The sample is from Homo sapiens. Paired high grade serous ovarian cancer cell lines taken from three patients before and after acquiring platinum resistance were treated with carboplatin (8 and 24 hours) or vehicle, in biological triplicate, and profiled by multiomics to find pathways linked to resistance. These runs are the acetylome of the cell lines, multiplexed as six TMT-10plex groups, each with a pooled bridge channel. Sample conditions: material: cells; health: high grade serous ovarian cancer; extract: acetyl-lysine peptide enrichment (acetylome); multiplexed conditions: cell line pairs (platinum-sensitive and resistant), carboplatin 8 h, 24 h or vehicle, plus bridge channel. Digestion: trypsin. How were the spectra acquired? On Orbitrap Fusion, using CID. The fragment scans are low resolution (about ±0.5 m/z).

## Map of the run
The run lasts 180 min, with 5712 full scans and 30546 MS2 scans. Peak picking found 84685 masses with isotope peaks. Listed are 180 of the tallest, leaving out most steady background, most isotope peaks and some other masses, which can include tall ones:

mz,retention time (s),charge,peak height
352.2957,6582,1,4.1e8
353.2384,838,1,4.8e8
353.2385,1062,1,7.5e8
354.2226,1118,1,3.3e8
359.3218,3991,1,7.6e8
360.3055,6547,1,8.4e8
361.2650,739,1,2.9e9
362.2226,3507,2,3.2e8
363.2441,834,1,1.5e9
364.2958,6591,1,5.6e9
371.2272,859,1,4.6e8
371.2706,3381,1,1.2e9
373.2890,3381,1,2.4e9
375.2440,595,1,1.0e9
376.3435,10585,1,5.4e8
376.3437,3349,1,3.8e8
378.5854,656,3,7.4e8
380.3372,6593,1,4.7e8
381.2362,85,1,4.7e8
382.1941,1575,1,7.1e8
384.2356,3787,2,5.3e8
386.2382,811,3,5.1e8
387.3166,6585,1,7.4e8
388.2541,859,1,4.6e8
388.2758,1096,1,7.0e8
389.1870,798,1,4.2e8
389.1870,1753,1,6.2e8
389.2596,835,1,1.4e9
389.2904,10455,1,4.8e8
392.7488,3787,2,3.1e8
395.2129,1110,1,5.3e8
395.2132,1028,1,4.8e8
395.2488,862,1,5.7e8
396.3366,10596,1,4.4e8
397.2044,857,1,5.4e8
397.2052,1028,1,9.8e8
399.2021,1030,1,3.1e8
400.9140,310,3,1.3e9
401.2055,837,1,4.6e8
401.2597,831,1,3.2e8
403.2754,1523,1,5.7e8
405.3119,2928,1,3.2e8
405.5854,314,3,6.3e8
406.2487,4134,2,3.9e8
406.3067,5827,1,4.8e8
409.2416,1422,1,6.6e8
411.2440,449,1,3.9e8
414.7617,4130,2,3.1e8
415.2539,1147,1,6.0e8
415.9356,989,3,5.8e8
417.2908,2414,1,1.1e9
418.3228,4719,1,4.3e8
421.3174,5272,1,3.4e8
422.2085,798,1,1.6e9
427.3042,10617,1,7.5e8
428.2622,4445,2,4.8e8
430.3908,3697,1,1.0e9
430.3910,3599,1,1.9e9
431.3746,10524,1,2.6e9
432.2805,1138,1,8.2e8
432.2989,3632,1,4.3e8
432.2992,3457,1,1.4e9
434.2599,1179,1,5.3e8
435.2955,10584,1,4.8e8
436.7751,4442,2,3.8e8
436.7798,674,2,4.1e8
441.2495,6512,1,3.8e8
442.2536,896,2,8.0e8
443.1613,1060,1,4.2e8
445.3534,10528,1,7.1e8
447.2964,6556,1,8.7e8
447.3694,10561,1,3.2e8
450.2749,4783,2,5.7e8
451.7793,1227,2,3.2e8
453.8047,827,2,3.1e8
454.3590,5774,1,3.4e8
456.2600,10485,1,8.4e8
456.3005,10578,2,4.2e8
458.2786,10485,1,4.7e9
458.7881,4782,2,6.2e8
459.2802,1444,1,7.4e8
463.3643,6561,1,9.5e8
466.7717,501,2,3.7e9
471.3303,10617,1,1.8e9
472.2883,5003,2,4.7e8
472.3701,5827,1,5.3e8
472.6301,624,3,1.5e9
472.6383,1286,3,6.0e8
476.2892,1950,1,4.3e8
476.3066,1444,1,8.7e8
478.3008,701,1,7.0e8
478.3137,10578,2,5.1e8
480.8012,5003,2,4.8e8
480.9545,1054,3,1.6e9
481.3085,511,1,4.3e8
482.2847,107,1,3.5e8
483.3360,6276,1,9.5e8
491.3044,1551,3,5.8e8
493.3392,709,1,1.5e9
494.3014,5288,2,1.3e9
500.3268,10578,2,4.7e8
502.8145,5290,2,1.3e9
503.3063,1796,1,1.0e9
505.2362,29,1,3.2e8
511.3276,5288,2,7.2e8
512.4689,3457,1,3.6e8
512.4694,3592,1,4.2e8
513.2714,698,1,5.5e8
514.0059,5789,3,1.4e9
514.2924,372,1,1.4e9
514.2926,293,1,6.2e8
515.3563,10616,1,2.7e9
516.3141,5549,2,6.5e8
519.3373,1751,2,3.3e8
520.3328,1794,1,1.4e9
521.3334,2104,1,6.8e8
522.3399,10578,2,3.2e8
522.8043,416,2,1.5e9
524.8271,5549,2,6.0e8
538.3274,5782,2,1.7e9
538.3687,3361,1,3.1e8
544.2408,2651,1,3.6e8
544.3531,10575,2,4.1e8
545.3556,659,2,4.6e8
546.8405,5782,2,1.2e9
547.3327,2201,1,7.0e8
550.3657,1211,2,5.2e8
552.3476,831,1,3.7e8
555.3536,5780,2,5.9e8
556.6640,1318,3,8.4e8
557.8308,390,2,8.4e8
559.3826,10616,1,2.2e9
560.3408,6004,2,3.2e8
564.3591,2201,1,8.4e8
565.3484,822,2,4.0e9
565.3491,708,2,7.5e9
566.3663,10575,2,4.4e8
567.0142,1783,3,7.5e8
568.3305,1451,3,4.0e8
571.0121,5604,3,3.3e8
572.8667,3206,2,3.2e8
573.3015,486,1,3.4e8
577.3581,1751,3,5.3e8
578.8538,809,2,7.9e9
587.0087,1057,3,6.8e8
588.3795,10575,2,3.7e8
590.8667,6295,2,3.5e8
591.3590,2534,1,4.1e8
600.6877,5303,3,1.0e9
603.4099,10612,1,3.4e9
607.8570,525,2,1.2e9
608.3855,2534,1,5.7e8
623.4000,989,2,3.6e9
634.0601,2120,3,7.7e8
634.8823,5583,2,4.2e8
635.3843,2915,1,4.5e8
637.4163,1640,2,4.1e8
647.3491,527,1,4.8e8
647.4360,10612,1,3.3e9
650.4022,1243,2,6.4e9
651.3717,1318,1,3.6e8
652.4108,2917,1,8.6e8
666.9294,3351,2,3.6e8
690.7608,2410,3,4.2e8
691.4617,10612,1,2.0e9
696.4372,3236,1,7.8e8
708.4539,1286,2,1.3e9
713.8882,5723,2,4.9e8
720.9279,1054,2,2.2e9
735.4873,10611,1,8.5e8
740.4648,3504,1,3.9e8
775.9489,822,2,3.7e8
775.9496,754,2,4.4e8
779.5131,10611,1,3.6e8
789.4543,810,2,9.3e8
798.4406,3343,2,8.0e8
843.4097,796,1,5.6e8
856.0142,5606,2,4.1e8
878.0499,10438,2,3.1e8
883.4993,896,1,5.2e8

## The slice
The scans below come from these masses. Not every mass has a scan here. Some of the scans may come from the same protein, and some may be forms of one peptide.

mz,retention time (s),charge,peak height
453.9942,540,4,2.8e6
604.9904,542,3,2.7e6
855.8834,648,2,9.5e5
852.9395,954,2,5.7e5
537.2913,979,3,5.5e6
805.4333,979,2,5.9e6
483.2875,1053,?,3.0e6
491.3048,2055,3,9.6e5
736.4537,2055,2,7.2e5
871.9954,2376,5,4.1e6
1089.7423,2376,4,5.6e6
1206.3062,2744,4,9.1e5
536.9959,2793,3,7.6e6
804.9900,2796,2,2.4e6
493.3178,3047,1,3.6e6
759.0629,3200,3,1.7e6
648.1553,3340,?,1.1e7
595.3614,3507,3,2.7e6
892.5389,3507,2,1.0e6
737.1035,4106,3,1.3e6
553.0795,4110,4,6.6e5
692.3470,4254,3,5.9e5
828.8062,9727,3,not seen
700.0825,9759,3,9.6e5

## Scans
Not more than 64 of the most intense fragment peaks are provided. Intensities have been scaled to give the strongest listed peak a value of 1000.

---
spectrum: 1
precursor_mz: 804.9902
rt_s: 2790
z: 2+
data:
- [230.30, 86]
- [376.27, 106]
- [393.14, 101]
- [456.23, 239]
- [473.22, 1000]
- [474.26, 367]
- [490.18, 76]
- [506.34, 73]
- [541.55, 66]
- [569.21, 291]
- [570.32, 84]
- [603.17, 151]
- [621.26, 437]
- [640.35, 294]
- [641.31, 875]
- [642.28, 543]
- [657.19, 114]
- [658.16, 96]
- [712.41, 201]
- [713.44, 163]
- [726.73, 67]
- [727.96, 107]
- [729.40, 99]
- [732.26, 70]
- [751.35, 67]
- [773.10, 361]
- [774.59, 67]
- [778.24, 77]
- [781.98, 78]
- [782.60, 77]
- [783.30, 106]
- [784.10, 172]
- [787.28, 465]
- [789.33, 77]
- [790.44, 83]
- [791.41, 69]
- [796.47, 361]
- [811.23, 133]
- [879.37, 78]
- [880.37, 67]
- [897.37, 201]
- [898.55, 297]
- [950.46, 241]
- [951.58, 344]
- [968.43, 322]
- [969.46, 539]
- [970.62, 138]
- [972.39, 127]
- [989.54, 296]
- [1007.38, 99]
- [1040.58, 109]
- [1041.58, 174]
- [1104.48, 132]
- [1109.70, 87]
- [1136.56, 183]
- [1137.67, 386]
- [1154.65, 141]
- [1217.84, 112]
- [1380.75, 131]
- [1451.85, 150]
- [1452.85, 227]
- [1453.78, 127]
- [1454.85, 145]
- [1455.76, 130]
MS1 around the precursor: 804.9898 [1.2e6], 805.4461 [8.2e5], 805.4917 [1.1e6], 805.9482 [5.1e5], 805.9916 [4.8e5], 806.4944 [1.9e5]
Ions assigned: y1 (376.27) | b2 or y2-17 (456.23) | y2 (473.22) | y2 13C (474.26) | b3 (569.21) | b3 13C (570.32) | b4 (640.35) | y4 (641.31) | y5 (712.41) | b6-18 (879.37) | b6 (897.37) | b7-18 (950.46) | b7 (968.43) | y7 (969.46) | y7 13C (970.62) | y8 (1040.58) | b9 (1136.56)
Potential peptides:
1) (+229.16)-PELAK(+42.01)SAPAPK(+229.16) | 99%
Protein: Histone H2B type 1-L (H2BC13, Q99880)

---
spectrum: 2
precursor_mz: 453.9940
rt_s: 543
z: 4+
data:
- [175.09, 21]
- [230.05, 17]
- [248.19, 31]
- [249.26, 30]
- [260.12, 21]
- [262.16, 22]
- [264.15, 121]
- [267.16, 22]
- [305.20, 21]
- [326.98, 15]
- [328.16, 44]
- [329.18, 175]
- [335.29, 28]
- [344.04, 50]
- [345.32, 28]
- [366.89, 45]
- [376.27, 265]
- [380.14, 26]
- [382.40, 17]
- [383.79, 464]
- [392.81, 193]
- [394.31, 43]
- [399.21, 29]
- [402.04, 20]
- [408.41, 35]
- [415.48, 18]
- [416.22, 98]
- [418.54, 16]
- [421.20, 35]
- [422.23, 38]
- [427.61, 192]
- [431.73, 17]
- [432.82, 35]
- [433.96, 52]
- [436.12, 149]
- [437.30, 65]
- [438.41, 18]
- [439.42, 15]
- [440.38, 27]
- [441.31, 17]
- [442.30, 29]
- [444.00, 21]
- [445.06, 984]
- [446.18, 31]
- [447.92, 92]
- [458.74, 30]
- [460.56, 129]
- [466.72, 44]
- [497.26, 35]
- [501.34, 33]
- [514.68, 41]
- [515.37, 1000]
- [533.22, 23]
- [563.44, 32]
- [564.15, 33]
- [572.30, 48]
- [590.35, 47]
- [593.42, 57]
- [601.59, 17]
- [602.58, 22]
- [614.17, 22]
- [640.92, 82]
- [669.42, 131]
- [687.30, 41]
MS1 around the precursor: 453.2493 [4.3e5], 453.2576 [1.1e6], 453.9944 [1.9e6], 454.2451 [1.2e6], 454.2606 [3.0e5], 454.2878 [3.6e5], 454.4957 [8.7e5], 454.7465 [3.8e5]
Ions assigned: y1 (175.09) | y2 (345.32) | b8^3 (376.27) | y7-18^2 (383.79) | y7^2 (392.81) | b2 (416.22) | b10^3 (427.61) | b7^2 (515.37) | y4 (533.22) | y5 (590.35) | b10^2 (640.92) | y6-18 (669.42) | y6 (687.30)
Potential peptides:
1) (+229.16)-GEPHHELPPGSTK(+42.01)R | 99%
Protein: Cellular tumor antigen p53 (TP53, P04637)

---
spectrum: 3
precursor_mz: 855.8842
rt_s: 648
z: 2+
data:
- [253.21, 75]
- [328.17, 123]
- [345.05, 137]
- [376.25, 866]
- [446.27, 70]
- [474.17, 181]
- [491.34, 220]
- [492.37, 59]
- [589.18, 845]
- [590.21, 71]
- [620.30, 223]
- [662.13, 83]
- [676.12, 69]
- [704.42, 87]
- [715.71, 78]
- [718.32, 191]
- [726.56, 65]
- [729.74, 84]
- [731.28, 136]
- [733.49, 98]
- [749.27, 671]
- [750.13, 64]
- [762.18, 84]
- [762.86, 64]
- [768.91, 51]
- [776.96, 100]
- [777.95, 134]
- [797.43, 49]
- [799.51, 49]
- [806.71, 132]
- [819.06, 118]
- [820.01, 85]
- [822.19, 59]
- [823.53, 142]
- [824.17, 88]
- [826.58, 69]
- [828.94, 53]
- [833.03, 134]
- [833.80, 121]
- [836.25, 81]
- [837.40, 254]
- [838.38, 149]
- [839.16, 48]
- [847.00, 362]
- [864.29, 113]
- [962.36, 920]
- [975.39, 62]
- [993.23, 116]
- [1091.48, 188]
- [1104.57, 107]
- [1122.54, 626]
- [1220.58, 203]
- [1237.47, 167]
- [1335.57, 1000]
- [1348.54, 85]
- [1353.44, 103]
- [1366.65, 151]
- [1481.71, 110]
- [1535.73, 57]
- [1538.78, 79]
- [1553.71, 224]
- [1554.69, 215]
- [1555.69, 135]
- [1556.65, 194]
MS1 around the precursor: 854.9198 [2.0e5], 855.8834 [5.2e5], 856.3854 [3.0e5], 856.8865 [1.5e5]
Ions assigned: b1 (345.05) | y1 (376.25) | a2 (446.27) | b2 (474.17) | y2 (491.34) | y2 13C (492.37) | b3 (589.18) | b3 13C (590.21) | y3 (620.30) | b4 (718.32) | y4-18 (731.28) | y4 (749.27) | y4 13C (750.13) | precursor-18^2 (847.00) | y5 (864.29) | b6 (962.36) | y6-18 (975.39) | y6 (993.23) | b7 (1091.48) | y7-18 (1104.57) | y7 (1122.54) | b8 (1220.58) | y8 (1237.47) | b9 (1335.57) | y9-18 (1348.54) | y9 (1366.65)
Potential peptides:
1) (+229.16)-DEDEEDEEDK(+229.16) | 99%
Protein: Calreticulin (CALR, P27797)

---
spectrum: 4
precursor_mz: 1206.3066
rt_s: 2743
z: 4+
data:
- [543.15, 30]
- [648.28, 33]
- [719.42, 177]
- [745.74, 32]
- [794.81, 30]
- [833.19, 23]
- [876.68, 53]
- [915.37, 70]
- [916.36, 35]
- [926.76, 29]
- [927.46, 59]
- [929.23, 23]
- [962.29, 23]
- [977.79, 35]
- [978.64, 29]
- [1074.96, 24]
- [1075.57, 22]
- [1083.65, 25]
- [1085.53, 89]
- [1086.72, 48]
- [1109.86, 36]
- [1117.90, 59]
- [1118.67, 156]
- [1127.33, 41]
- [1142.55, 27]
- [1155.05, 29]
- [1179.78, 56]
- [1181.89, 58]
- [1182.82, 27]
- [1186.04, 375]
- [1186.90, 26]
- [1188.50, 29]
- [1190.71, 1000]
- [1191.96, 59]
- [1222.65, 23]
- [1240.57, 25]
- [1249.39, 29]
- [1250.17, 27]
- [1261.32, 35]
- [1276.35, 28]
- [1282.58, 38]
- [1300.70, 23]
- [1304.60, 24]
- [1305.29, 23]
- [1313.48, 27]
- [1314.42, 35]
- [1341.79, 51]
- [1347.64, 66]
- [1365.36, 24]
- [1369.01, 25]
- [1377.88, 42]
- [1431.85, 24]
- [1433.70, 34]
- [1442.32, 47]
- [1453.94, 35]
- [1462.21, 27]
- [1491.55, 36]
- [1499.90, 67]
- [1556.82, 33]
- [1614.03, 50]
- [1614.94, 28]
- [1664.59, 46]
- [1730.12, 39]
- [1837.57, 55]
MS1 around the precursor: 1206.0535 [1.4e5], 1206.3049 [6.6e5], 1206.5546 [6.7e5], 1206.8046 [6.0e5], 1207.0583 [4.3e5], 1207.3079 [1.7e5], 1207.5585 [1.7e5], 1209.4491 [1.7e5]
Ions assigned: b5 (719.42) | b7 (915.37) | b7 13C (916.36) | b8 (1085.53) | b8 13C (1086.72) | b9 (1142.55) | y9 (1222.65) | b11 (1300.70)
Potential peptides:
1) (+229.16)-DSESAPVK(+42.01)GGTM(+15.99)TDLDEQEDESMETTGK(+229.16)DEDENSTGNK(+229.16) | 65%
2) (+229.16)-DSESAPVK(+42.01)GGTMTDLDEQEDESM(+15.99)ETTGK(+229.16)DEDENSTGNK(+229.16) | 20%
The fragments leave the site open.
Protein: SWI/SNF complex subunit SMARCC2 (SMARCC2, Q8TAQ2)

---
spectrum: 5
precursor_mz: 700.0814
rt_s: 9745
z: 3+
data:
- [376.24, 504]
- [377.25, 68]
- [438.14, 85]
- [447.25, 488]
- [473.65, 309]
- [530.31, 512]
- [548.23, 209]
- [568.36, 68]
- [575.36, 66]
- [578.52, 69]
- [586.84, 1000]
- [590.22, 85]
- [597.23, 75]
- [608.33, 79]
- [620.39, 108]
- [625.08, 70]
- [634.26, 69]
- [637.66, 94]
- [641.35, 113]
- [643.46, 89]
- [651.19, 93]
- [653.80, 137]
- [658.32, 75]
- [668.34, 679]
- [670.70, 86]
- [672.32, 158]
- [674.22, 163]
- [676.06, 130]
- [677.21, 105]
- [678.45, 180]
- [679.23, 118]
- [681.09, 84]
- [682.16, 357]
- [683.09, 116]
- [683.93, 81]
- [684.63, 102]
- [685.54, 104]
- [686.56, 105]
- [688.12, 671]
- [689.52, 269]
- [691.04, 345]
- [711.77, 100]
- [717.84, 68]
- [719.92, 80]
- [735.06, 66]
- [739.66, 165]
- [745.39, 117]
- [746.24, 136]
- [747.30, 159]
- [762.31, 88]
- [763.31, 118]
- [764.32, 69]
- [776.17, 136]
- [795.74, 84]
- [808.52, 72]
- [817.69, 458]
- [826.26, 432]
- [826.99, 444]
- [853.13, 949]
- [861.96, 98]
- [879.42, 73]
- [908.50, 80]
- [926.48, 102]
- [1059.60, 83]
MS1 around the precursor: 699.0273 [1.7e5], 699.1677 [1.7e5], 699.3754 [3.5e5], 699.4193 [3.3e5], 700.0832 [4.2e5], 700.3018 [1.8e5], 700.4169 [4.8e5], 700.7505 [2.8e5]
Ions assigned: y1 (376.24) | y1 13C (377.25) | y2 (447.25) | b7^2 (473.65) | b8^2 (530.31) | y3 (548.23) | b9^2 (586.84) | y4-18 (658.32) | b10^2 (668.34) | b11^2 (711.77) | b5-17 or y5-18 (745.39) | b5 (762.31) | y5 (763.31) | y5 13C (764.32) | b12^2 (776.17) | b13^2 (826.26) | b14-18^2 (853.13) | b14^2 (861.96) | y6 (926.48) | b8 (1059.60)
Potential peptides:
1) (+229.16)-SALFNLALLYSQTAK(+229.16) | 99%
Protein: Protein O-mannosyl-transferase TMTC3 (TMTC3, Q6ZXV5)

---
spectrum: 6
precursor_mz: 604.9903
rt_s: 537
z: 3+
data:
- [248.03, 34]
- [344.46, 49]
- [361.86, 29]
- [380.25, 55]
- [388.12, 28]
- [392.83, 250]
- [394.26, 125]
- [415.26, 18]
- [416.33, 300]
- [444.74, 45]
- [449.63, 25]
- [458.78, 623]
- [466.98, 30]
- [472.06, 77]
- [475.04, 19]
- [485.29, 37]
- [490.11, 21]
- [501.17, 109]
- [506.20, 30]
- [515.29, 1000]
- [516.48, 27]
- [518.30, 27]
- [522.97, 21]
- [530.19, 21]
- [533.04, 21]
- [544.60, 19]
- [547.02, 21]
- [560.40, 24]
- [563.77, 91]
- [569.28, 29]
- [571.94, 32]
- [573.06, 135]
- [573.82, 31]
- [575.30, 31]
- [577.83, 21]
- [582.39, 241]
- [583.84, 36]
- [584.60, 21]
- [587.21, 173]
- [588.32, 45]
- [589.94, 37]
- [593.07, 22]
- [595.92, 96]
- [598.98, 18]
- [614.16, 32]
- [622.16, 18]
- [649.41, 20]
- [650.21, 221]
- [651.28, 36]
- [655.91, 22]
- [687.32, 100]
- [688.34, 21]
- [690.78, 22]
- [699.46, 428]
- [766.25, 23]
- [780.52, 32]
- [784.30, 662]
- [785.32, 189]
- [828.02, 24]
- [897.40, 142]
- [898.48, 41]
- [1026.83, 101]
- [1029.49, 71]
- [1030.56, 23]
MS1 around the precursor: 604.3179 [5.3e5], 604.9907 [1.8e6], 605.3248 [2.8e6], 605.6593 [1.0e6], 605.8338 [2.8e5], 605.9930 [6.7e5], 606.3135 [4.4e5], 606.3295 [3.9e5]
The same neutral mass as scan 2, in a different charge state and at about the same time. Recurring here: scan 2's b2, b7^2, y6 and y7^2.
Ions assigned: a2 (388.12) | y7^2 (392.83) | b5^2 (394.26) | b2 (416.33) | b6^2 (458.78) | a3 (485.29) | b7^2 (515.29) | b8^2 (563.77) | y10^2 (582.39) | b4 (650.21) | b4 13C (651.28) | y6 (687.32) | y6 13C (688.34) | y12^2 (699.46) | y7 (784.30) | y7 13C (785.32) | y8 (897.40) | b7 (1029.49) | b7 13C (1030.56)
Potential peptides:
1) (+229.16)-GEPHHELPPGSTK(+42.01)R | 99%
Protein: Cellular tumor antigen p53 (TP53, P04637)

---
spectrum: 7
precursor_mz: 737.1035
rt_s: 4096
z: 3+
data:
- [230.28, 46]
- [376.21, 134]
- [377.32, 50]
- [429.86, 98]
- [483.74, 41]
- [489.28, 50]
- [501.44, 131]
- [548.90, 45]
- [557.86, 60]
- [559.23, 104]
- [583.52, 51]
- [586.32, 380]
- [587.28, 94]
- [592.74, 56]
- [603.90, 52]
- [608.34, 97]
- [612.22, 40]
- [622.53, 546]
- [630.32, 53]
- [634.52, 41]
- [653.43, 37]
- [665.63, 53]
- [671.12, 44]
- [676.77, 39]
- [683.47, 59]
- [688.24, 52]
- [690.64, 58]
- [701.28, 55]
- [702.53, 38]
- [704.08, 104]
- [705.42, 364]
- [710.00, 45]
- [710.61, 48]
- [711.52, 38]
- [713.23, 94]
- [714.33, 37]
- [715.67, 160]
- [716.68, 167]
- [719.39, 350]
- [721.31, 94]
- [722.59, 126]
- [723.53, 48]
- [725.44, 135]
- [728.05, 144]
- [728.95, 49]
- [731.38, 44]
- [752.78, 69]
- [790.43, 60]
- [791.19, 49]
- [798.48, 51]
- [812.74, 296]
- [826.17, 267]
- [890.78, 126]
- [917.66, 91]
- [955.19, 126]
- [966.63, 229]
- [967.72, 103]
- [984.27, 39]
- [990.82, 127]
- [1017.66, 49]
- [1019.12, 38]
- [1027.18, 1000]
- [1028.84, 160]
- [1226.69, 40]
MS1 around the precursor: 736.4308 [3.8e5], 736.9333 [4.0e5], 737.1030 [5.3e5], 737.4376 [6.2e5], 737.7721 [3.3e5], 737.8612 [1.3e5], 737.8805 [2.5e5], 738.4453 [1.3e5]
Ions assigned: y1 (376.21) | y2 (489.28) | b8^2 (501.44) | b9^2 (557.86) | b3 (559.23) | y3 (586.32) | y3 13C (587.28) | b4-18 (612.22) | b10^2 (622.53) | b4 (630.32) | y12^2 (790.43) | b13^2 (812.74) | y13^2 (826.17) | y14^2 (890.78) | b15^2 (917.66) | y15^2 (955.19) | y6 (966.63) | y6 13C (967.72)
Potential peptides:
1) (+229.16)-AEEAGGTRLEPLK(+42.01)PLK(+229.16) | 99%
Protein: Proline-rich protein 12 (PRR12, Q9ULL5)

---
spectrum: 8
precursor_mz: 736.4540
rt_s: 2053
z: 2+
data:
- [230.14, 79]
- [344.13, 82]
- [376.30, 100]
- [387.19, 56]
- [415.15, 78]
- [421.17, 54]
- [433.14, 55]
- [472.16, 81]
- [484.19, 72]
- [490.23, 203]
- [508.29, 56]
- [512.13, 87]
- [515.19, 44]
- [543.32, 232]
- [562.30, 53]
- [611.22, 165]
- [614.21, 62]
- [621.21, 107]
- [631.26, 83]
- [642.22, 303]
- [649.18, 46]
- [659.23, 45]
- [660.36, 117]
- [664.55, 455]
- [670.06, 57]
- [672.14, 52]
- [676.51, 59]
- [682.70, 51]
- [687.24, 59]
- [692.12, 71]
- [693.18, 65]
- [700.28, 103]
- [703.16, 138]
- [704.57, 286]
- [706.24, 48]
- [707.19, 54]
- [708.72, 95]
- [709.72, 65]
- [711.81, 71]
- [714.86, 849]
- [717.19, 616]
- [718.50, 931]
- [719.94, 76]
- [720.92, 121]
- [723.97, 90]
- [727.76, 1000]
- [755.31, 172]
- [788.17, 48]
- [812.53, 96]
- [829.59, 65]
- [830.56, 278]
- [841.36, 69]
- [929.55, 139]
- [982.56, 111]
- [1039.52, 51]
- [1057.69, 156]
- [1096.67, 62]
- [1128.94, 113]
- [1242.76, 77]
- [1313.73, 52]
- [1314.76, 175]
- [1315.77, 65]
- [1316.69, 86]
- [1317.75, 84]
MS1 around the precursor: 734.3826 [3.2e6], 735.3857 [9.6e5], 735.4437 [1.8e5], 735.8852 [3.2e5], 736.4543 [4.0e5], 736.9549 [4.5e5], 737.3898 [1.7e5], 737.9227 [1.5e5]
Ions assigned: b1 (344.13) | y1 (376.30) | a2 (387.19) | b2 (415.15) | y2 (433.14) | b3 (472.16) | y3 (490.23) | a4 (515.19) | b4 (543.32) | b5 (642.22) | y4 (660.36) | y5 (717.19) | precursor-18^2 (727.76) | b6 (755.31) | b7 (812.53) | y6 (830.56) | y7 (929.55) | b8 (982.56) | b9 (1039.52) | y9 (1057.69) | b10 (1096.67)
Potential peptides:
1) (+229.16)-NAGAVIGK(+42.01)GGK(+229.16) | 99%
Protein: Heterogeneous nuclear ribonucleoprotein K (HNRNPK, P61978)

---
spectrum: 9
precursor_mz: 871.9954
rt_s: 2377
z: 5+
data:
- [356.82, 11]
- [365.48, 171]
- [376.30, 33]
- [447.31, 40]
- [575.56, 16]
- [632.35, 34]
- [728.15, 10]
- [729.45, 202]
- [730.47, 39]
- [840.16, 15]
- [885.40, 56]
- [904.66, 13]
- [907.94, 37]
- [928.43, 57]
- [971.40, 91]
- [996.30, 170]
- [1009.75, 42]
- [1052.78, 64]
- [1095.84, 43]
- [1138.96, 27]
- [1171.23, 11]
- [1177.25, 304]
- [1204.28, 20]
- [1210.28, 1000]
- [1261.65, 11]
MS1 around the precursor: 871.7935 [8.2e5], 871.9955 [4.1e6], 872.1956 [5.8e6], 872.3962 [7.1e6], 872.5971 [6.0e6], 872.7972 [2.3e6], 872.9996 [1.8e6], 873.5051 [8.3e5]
Ions assigned: y5^2 (365.48) | y1 (376.30) | y2 (447.31) | y4 (632.35) | y5 (729.45) | y5 13C (730.47) | b16^3 (885.40) | b17^3 (928.43) | b18^3 (971.40) | b19^3 (1009.75) | b20^3 (1052.78) | b23^3 (1177.25) | b24^3 (1210.28)
Potential peptides:
1) (+229.16)-EDDEDK(+229.16)DEDEEDEEDK(+229.16)EEDEEEDVPGQAK(+229.16) | 99%
Protein: Calreticulin (CALR, P27797)

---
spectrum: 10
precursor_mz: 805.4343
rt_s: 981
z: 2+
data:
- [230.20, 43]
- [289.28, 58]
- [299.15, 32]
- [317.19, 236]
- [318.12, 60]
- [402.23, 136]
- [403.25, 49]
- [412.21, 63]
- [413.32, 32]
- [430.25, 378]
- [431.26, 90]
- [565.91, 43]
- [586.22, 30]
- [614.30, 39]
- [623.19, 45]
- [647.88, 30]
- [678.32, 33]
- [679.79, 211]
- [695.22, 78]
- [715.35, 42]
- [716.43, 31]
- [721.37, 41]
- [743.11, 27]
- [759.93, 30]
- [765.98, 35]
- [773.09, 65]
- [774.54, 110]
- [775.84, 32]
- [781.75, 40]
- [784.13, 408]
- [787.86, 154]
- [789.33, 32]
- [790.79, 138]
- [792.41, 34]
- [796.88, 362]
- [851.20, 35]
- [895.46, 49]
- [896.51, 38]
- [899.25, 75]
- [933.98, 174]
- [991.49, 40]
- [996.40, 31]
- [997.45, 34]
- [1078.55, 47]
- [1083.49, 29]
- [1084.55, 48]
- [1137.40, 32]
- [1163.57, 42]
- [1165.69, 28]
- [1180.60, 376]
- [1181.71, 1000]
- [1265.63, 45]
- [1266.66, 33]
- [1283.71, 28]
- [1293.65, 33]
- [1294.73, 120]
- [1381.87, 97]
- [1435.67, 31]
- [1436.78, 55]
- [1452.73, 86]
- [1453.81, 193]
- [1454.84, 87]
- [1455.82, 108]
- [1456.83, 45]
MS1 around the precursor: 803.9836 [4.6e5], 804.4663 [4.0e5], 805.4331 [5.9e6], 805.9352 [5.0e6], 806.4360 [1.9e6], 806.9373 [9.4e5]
Ions assigned: a1 (289.28) | b1 (317.19) | a2 (402.23) | b2-18 (412.21) | b2 (430.25) | b2 13C (431.26) | a4 (586.22) | b4 (614.30) | b5 (715.35) | y6 (721.37) | a6 (774.54) | precursor-18^2 (796.88) | y8 (895.46) | y9 (996.40) | y10 (1083.49) | y11-17 (1163.57) | y11 (1180.60) | b11 (1265.63) | b11 13C (1266.66) | y12 (1293.65) | b12 (1435.67)
Potential peptides:
1) (+229.16)-SLPSTSSTSSTK(+42.01)R | 99%
Protein: Nuclear factor 1 A-type (NFIA, Q12857)

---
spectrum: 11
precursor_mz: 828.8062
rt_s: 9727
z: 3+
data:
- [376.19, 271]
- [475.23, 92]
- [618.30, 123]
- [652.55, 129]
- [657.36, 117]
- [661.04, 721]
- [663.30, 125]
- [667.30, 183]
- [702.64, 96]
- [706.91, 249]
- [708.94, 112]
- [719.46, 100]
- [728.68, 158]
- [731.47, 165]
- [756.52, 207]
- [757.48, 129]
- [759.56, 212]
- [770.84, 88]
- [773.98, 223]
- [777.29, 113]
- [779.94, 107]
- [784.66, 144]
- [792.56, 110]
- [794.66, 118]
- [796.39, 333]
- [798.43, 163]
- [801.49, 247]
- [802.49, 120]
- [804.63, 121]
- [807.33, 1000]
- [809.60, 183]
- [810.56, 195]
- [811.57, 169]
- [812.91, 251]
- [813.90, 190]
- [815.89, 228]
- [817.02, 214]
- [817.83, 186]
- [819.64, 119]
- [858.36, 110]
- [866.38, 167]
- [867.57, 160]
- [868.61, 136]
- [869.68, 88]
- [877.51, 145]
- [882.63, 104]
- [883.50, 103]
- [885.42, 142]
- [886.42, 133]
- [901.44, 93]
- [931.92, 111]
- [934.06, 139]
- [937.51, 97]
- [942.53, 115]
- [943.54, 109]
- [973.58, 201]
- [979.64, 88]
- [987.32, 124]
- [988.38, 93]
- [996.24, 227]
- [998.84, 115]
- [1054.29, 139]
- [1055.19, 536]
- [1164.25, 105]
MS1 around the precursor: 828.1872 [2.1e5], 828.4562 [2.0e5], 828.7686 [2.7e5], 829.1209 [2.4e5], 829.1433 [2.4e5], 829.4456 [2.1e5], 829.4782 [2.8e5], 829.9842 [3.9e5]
Ions assigned: y1 (376.19) | y3 (618.30) | b9^2 (667.30) | y4 (731.47) | b11^2 (759.56) | b13^2 (877.51) | b14^2 (934.06) | b15^2 (998.84) | b16^2 (1055.19)
Potential peptides:
1) (+229.16)-NNADLWYNLAIVHIELK(+229.16) | 90%
Protein: Protein O-mannosyl-transferase TMTC3 (TMTC3, Q6ZXV5)

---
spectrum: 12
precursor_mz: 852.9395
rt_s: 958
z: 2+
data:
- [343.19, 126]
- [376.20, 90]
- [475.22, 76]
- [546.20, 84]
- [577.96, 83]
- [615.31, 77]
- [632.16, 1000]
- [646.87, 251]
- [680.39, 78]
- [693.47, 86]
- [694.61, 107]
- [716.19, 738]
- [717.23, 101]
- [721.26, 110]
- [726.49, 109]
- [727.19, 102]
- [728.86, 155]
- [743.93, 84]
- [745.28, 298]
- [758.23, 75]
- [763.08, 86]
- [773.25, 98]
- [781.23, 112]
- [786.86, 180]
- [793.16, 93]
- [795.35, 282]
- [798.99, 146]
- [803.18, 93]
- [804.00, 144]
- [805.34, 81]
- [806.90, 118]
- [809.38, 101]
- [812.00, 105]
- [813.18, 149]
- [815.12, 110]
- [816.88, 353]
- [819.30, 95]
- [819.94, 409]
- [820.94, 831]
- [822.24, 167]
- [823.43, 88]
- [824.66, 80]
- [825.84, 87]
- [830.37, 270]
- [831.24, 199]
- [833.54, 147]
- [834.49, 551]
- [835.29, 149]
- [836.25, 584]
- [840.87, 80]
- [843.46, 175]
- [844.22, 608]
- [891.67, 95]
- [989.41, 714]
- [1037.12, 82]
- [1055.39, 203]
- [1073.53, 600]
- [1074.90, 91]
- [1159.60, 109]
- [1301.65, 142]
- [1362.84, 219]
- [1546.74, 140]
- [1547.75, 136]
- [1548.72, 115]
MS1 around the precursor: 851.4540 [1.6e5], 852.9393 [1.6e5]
Ions assigned: b1 (343.19) | y5 (475.22) | y6 (546.20) | b4-17 (615.31) | b4 (632.16) | y7 (716.19) | y7 13C (717.23) | precursor-18^2 (844.22) | b7 (989.41) | y10-18 (1055.39) | y10 (1073.53) | b8 (1159.60) | b10 (1301.65)
Potential peptides:
1) (+229.16)-LSSDQNDK(+42.01)AASAAR | 99%
Protein: Lamin-B2 (LMNB2, Q03252)

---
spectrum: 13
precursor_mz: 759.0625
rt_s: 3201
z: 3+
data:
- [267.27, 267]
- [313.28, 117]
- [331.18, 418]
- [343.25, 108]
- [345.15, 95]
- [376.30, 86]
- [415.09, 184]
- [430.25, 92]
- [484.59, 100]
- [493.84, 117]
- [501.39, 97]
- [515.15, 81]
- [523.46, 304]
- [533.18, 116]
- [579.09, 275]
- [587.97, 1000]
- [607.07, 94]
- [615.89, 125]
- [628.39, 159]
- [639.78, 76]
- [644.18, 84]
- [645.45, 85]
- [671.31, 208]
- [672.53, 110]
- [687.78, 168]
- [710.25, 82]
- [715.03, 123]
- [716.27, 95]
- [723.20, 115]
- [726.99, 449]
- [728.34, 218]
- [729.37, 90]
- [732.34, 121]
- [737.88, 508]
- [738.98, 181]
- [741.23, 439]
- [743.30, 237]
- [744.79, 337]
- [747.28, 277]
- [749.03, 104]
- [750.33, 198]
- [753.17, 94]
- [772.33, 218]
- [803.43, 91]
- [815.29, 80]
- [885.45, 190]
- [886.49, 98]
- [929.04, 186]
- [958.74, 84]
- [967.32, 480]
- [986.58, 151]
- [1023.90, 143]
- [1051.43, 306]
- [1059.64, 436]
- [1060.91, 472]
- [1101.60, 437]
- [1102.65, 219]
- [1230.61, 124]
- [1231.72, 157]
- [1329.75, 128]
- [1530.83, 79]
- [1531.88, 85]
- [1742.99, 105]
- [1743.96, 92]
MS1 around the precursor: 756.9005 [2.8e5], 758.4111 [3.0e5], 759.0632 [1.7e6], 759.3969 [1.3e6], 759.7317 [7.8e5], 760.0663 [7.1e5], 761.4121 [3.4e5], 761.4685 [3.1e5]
Ions assigned: y4^2 (267.27) | y2 (331.18) | b1 (343.25) | b2 (430.25) | b7^2 (493.84) | b3 (501.39) | y4-18 (515.15) | y9^2 (523.46) | y4 (533.18) | y10^2 (587.97) | b9^2 (615.89) | y11^2 (645.45) | b4 (671.31) | y6-17 (728.34) | y6-17 13C (729.37) | y13-18^2 (743.30) | precursor-18^3 (753.17) | b5 (772.33) | y7-17 (815.29) | b6 (885.45) | b6 13C (886.49) | y17^2 (967.32) | b7 (986.58) | b17^2 (1051.43) | b8 (1101.60) | b8 13C (1102.65) | b9 (1230.61) | b10 (1329.75) | b12 (1530.83) | b12 13C (1531.88) | b14 (1742.99) | b14 13C (1743.96)
Potential peptides:
1) (+229.16)-ISAK(+42.01)TLTDEVNSPDSDRR | 99%
Protein: SWI/SNF complex subunit SMARCC2 (SMARCC2, Q8TAQ2)

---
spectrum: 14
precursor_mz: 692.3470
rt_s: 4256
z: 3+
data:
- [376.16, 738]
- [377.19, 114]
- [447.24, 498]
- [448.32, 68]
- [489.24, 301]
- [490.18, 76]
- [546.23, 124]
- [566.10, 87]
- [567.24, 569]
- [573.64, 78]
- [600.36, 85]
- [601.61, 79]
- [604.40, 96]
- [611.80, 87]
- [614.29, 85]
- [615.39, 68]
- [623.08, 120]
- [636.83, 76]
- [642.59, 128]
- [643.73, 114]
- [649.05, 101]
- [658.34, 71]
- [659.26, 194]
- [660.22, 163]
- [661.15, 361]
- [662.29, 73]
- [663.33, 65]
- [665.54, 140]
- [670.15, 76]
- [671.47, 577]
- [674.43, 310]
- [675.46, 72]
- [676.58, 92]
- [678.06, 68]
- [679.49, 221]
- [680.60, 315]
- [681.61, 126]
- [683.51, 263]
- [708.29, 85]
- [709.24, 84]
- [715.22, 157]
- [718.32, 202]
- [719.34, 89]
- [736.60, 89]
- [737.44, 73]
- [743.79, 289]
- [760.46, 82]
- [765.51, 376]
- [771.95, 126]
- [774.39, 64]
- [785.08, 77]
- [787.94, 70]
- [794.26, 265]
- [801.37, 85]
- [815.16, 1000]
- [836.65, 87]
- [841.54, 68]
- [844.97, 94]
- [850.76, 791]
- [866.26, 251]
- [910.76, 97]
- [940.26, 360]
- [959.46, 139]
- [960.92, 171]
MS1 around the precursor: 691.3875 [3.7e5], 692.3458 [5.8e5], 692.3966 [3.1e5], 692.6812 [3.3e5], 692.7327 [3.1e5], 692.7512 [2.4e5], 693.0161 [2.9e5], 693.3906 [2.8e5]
Ions assigned: y1 (376.16) | y1 13C (377.19) | y2 (489.24) | y2 13C (490.18) | y3 (604.40) | y10^2 (658.34) | y4 (661.15) | y4 13C (662.29) | b12^2 (679.49) | y5 (718.32) | y5 13C (719.34) | b14^2 (736.60) | y13^2 (787.94) | y14^2 (844.97) | b16^2 (850.76)
Potential peptides:
1) (+42.01)-ALC(+57.02)NGDSK(+42.01)LENAGGDLK(+229.16) | 99%
Protein: GMP synthase [glutamine-hydrolyzing] (GMPS, P49915)

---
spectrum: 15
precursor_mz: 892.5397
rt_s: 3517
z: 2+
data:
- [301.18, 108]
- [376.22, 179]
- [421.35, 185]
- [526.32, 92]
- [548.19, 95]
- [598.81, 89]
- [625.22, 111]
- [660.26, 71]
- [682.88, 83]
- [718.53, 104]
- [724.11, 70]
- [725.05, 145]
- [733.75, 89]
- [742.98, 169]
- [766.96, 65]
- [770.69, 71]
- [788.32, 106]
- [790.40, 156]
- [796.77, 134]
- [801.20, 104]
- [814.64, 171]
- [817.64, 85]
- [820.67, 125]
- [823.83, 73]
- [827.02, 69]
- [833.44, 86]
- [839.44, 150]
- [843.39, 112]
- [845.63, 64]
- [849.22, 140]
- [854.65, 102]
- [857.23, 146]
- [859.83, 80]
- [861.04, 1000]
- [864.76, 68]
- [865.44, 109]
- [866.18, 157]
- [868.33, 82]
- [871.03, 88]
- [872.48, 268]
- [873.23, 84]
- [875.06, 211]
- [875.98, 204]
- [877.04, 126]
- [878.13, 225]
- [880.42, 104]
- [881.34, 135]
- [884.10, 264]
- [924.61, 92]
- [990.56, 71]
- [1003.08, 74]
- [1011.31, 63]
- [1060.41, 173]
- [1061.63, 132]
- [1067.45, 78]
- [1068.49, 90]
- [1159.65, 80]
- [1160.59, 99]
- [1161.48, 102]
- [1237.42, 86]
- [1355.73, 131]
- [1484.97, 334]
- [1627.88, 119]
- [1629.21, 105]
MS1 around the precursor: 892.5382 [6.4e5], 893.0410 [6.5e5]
Ions assigned: b1 (301.18) | y1 (376.22) | b3 (526.32) | y3 (548.19) | b4 (625.22) | y4 (718.53) | b7 (924.61) | y8 (1060.41) | y9 (1159.65)
Potential peptides:
1) (+229.16)-APQVVAEAAK(+42.01)TAK(+229.16) | 99%
Protein: H/ACA ribonucleoprotein complex subunit DKC1 (DKC1, O60832)

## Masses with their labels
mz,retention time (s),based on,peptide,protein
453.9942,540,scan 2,(+229.16)-GEPHHELPPGSTK(+42.01)R,TP53
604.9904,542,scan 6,(+229.16)-GEPHHELPPGSTK(+42.01)R,TP53
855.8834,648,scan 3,(+229.16)-DEDEEDEEDK(+229.16),CALR
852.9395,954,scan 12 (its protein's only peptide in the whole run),(+229.16)-LSSDQNDK(+42.01)AASAAR,LMNB2 (rests on one peptide)
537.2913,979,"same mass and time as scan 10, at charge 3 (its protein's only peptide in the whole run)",(+229.16)-SLPSTSSTSSTK(+42.01)R,NFIA (rests on one peptide)
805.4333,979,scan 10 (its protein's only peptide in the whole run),(+229.16)-SLPSTSSTSSTK(+42.01)R,NFIA (rests on one peptide)
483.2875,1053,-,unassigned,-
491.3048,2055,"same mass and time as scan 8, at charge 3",(+229.16)-NAGAVIGK(+42.01)GGK(+229.16),HNRNPK
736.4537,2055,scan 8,(+229.16)-NAGAVIGK(+42.01)GGK(+229.16),HNRNPK
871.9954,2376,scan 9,(+229.16)-EDDEDK(+229.16)DEDEEDEEDK(+229.16)EEDEEEDVPGQAK(+229.16),CALR
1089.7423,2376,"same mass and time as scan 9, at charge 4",(+229.16)-EDDEDK(+229.16)DEDEEDEEDK(+229.16)EEDEEEDVPGQAK(+229.16),CALR
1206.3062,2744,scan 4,(+229.16)-DSESAPVK(+42.01)GGTM(+15.99)TDLDEQEDESMETTGK(+229.16)DEDENSTGNK(+229.16) (site uncertain),SMARCC2
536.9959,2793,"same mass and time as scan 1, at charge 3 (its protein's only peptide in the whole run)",(+229.16)-PELAK(+42.01)SAPAPK(+229.16),H2BC13 (rests on one peptide)
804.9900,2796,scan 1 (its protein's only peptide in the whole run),(+229.16)-PELAK(+42.01)SAPAPK(+229.16),H2BC13 (rests on one peptide)
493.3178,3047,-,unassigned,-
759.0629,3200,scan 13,(+229.16)-ISAK(+42.01)TLTDEVNSPDSDRR,SMARCC2
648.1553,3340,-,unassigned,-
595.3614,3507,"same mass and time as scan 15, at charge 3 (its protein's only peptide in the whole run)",(+229.16)-APQVVAEAAK(+42.01)TAK(+229.16),DKC1 (rests on one peptide)
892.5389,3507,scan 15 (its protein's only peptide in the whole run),(+229.16)-APQVVAEAAK(+42.01)TAK(+229.16),DKC1 (rests on one peptide)
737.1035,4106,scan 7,(+229.16)-AEEAGGTRLEPLK(+42.01)PLK(+229.16),PRR12
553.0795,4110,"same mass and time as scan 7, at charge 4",(+229.16)-AEEAGGTRLEPLK(+42.01)PLK(+229.16),PRR12
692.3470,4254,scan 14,(+42.01)-ALC(+57.02)NGDSK(+42.01)LENAGGDLK(+229.16),GMPS
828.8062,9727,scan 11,(+229.16)-NNADLWYNLAIVHIELK(+229.16),TMTC3
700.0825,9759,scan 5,(+229.16)-SALFNLALLYSQTAK(+229.16),TMTC3

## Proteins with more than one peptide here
- Scans 3 and 9: 2 peptides of Calreticulin (CALR, P27797). These scans cover residues 386-414 of its 417 residues.
- Scans 4 and 13: 2 peptides of SWI/SNF complex subunit SMARCC2 (SMARCC2, Q8TAQ2). These scans cover residues 272-289 and 366-403 of its 1214 residues.
- Scans 5 and 11: 2 peptides of Protein O-mannosyl-transferase TMTC3 (TMTC3, Q6ZXV5). These scans cover residues 595-611 and 704-718 of its 915 residues.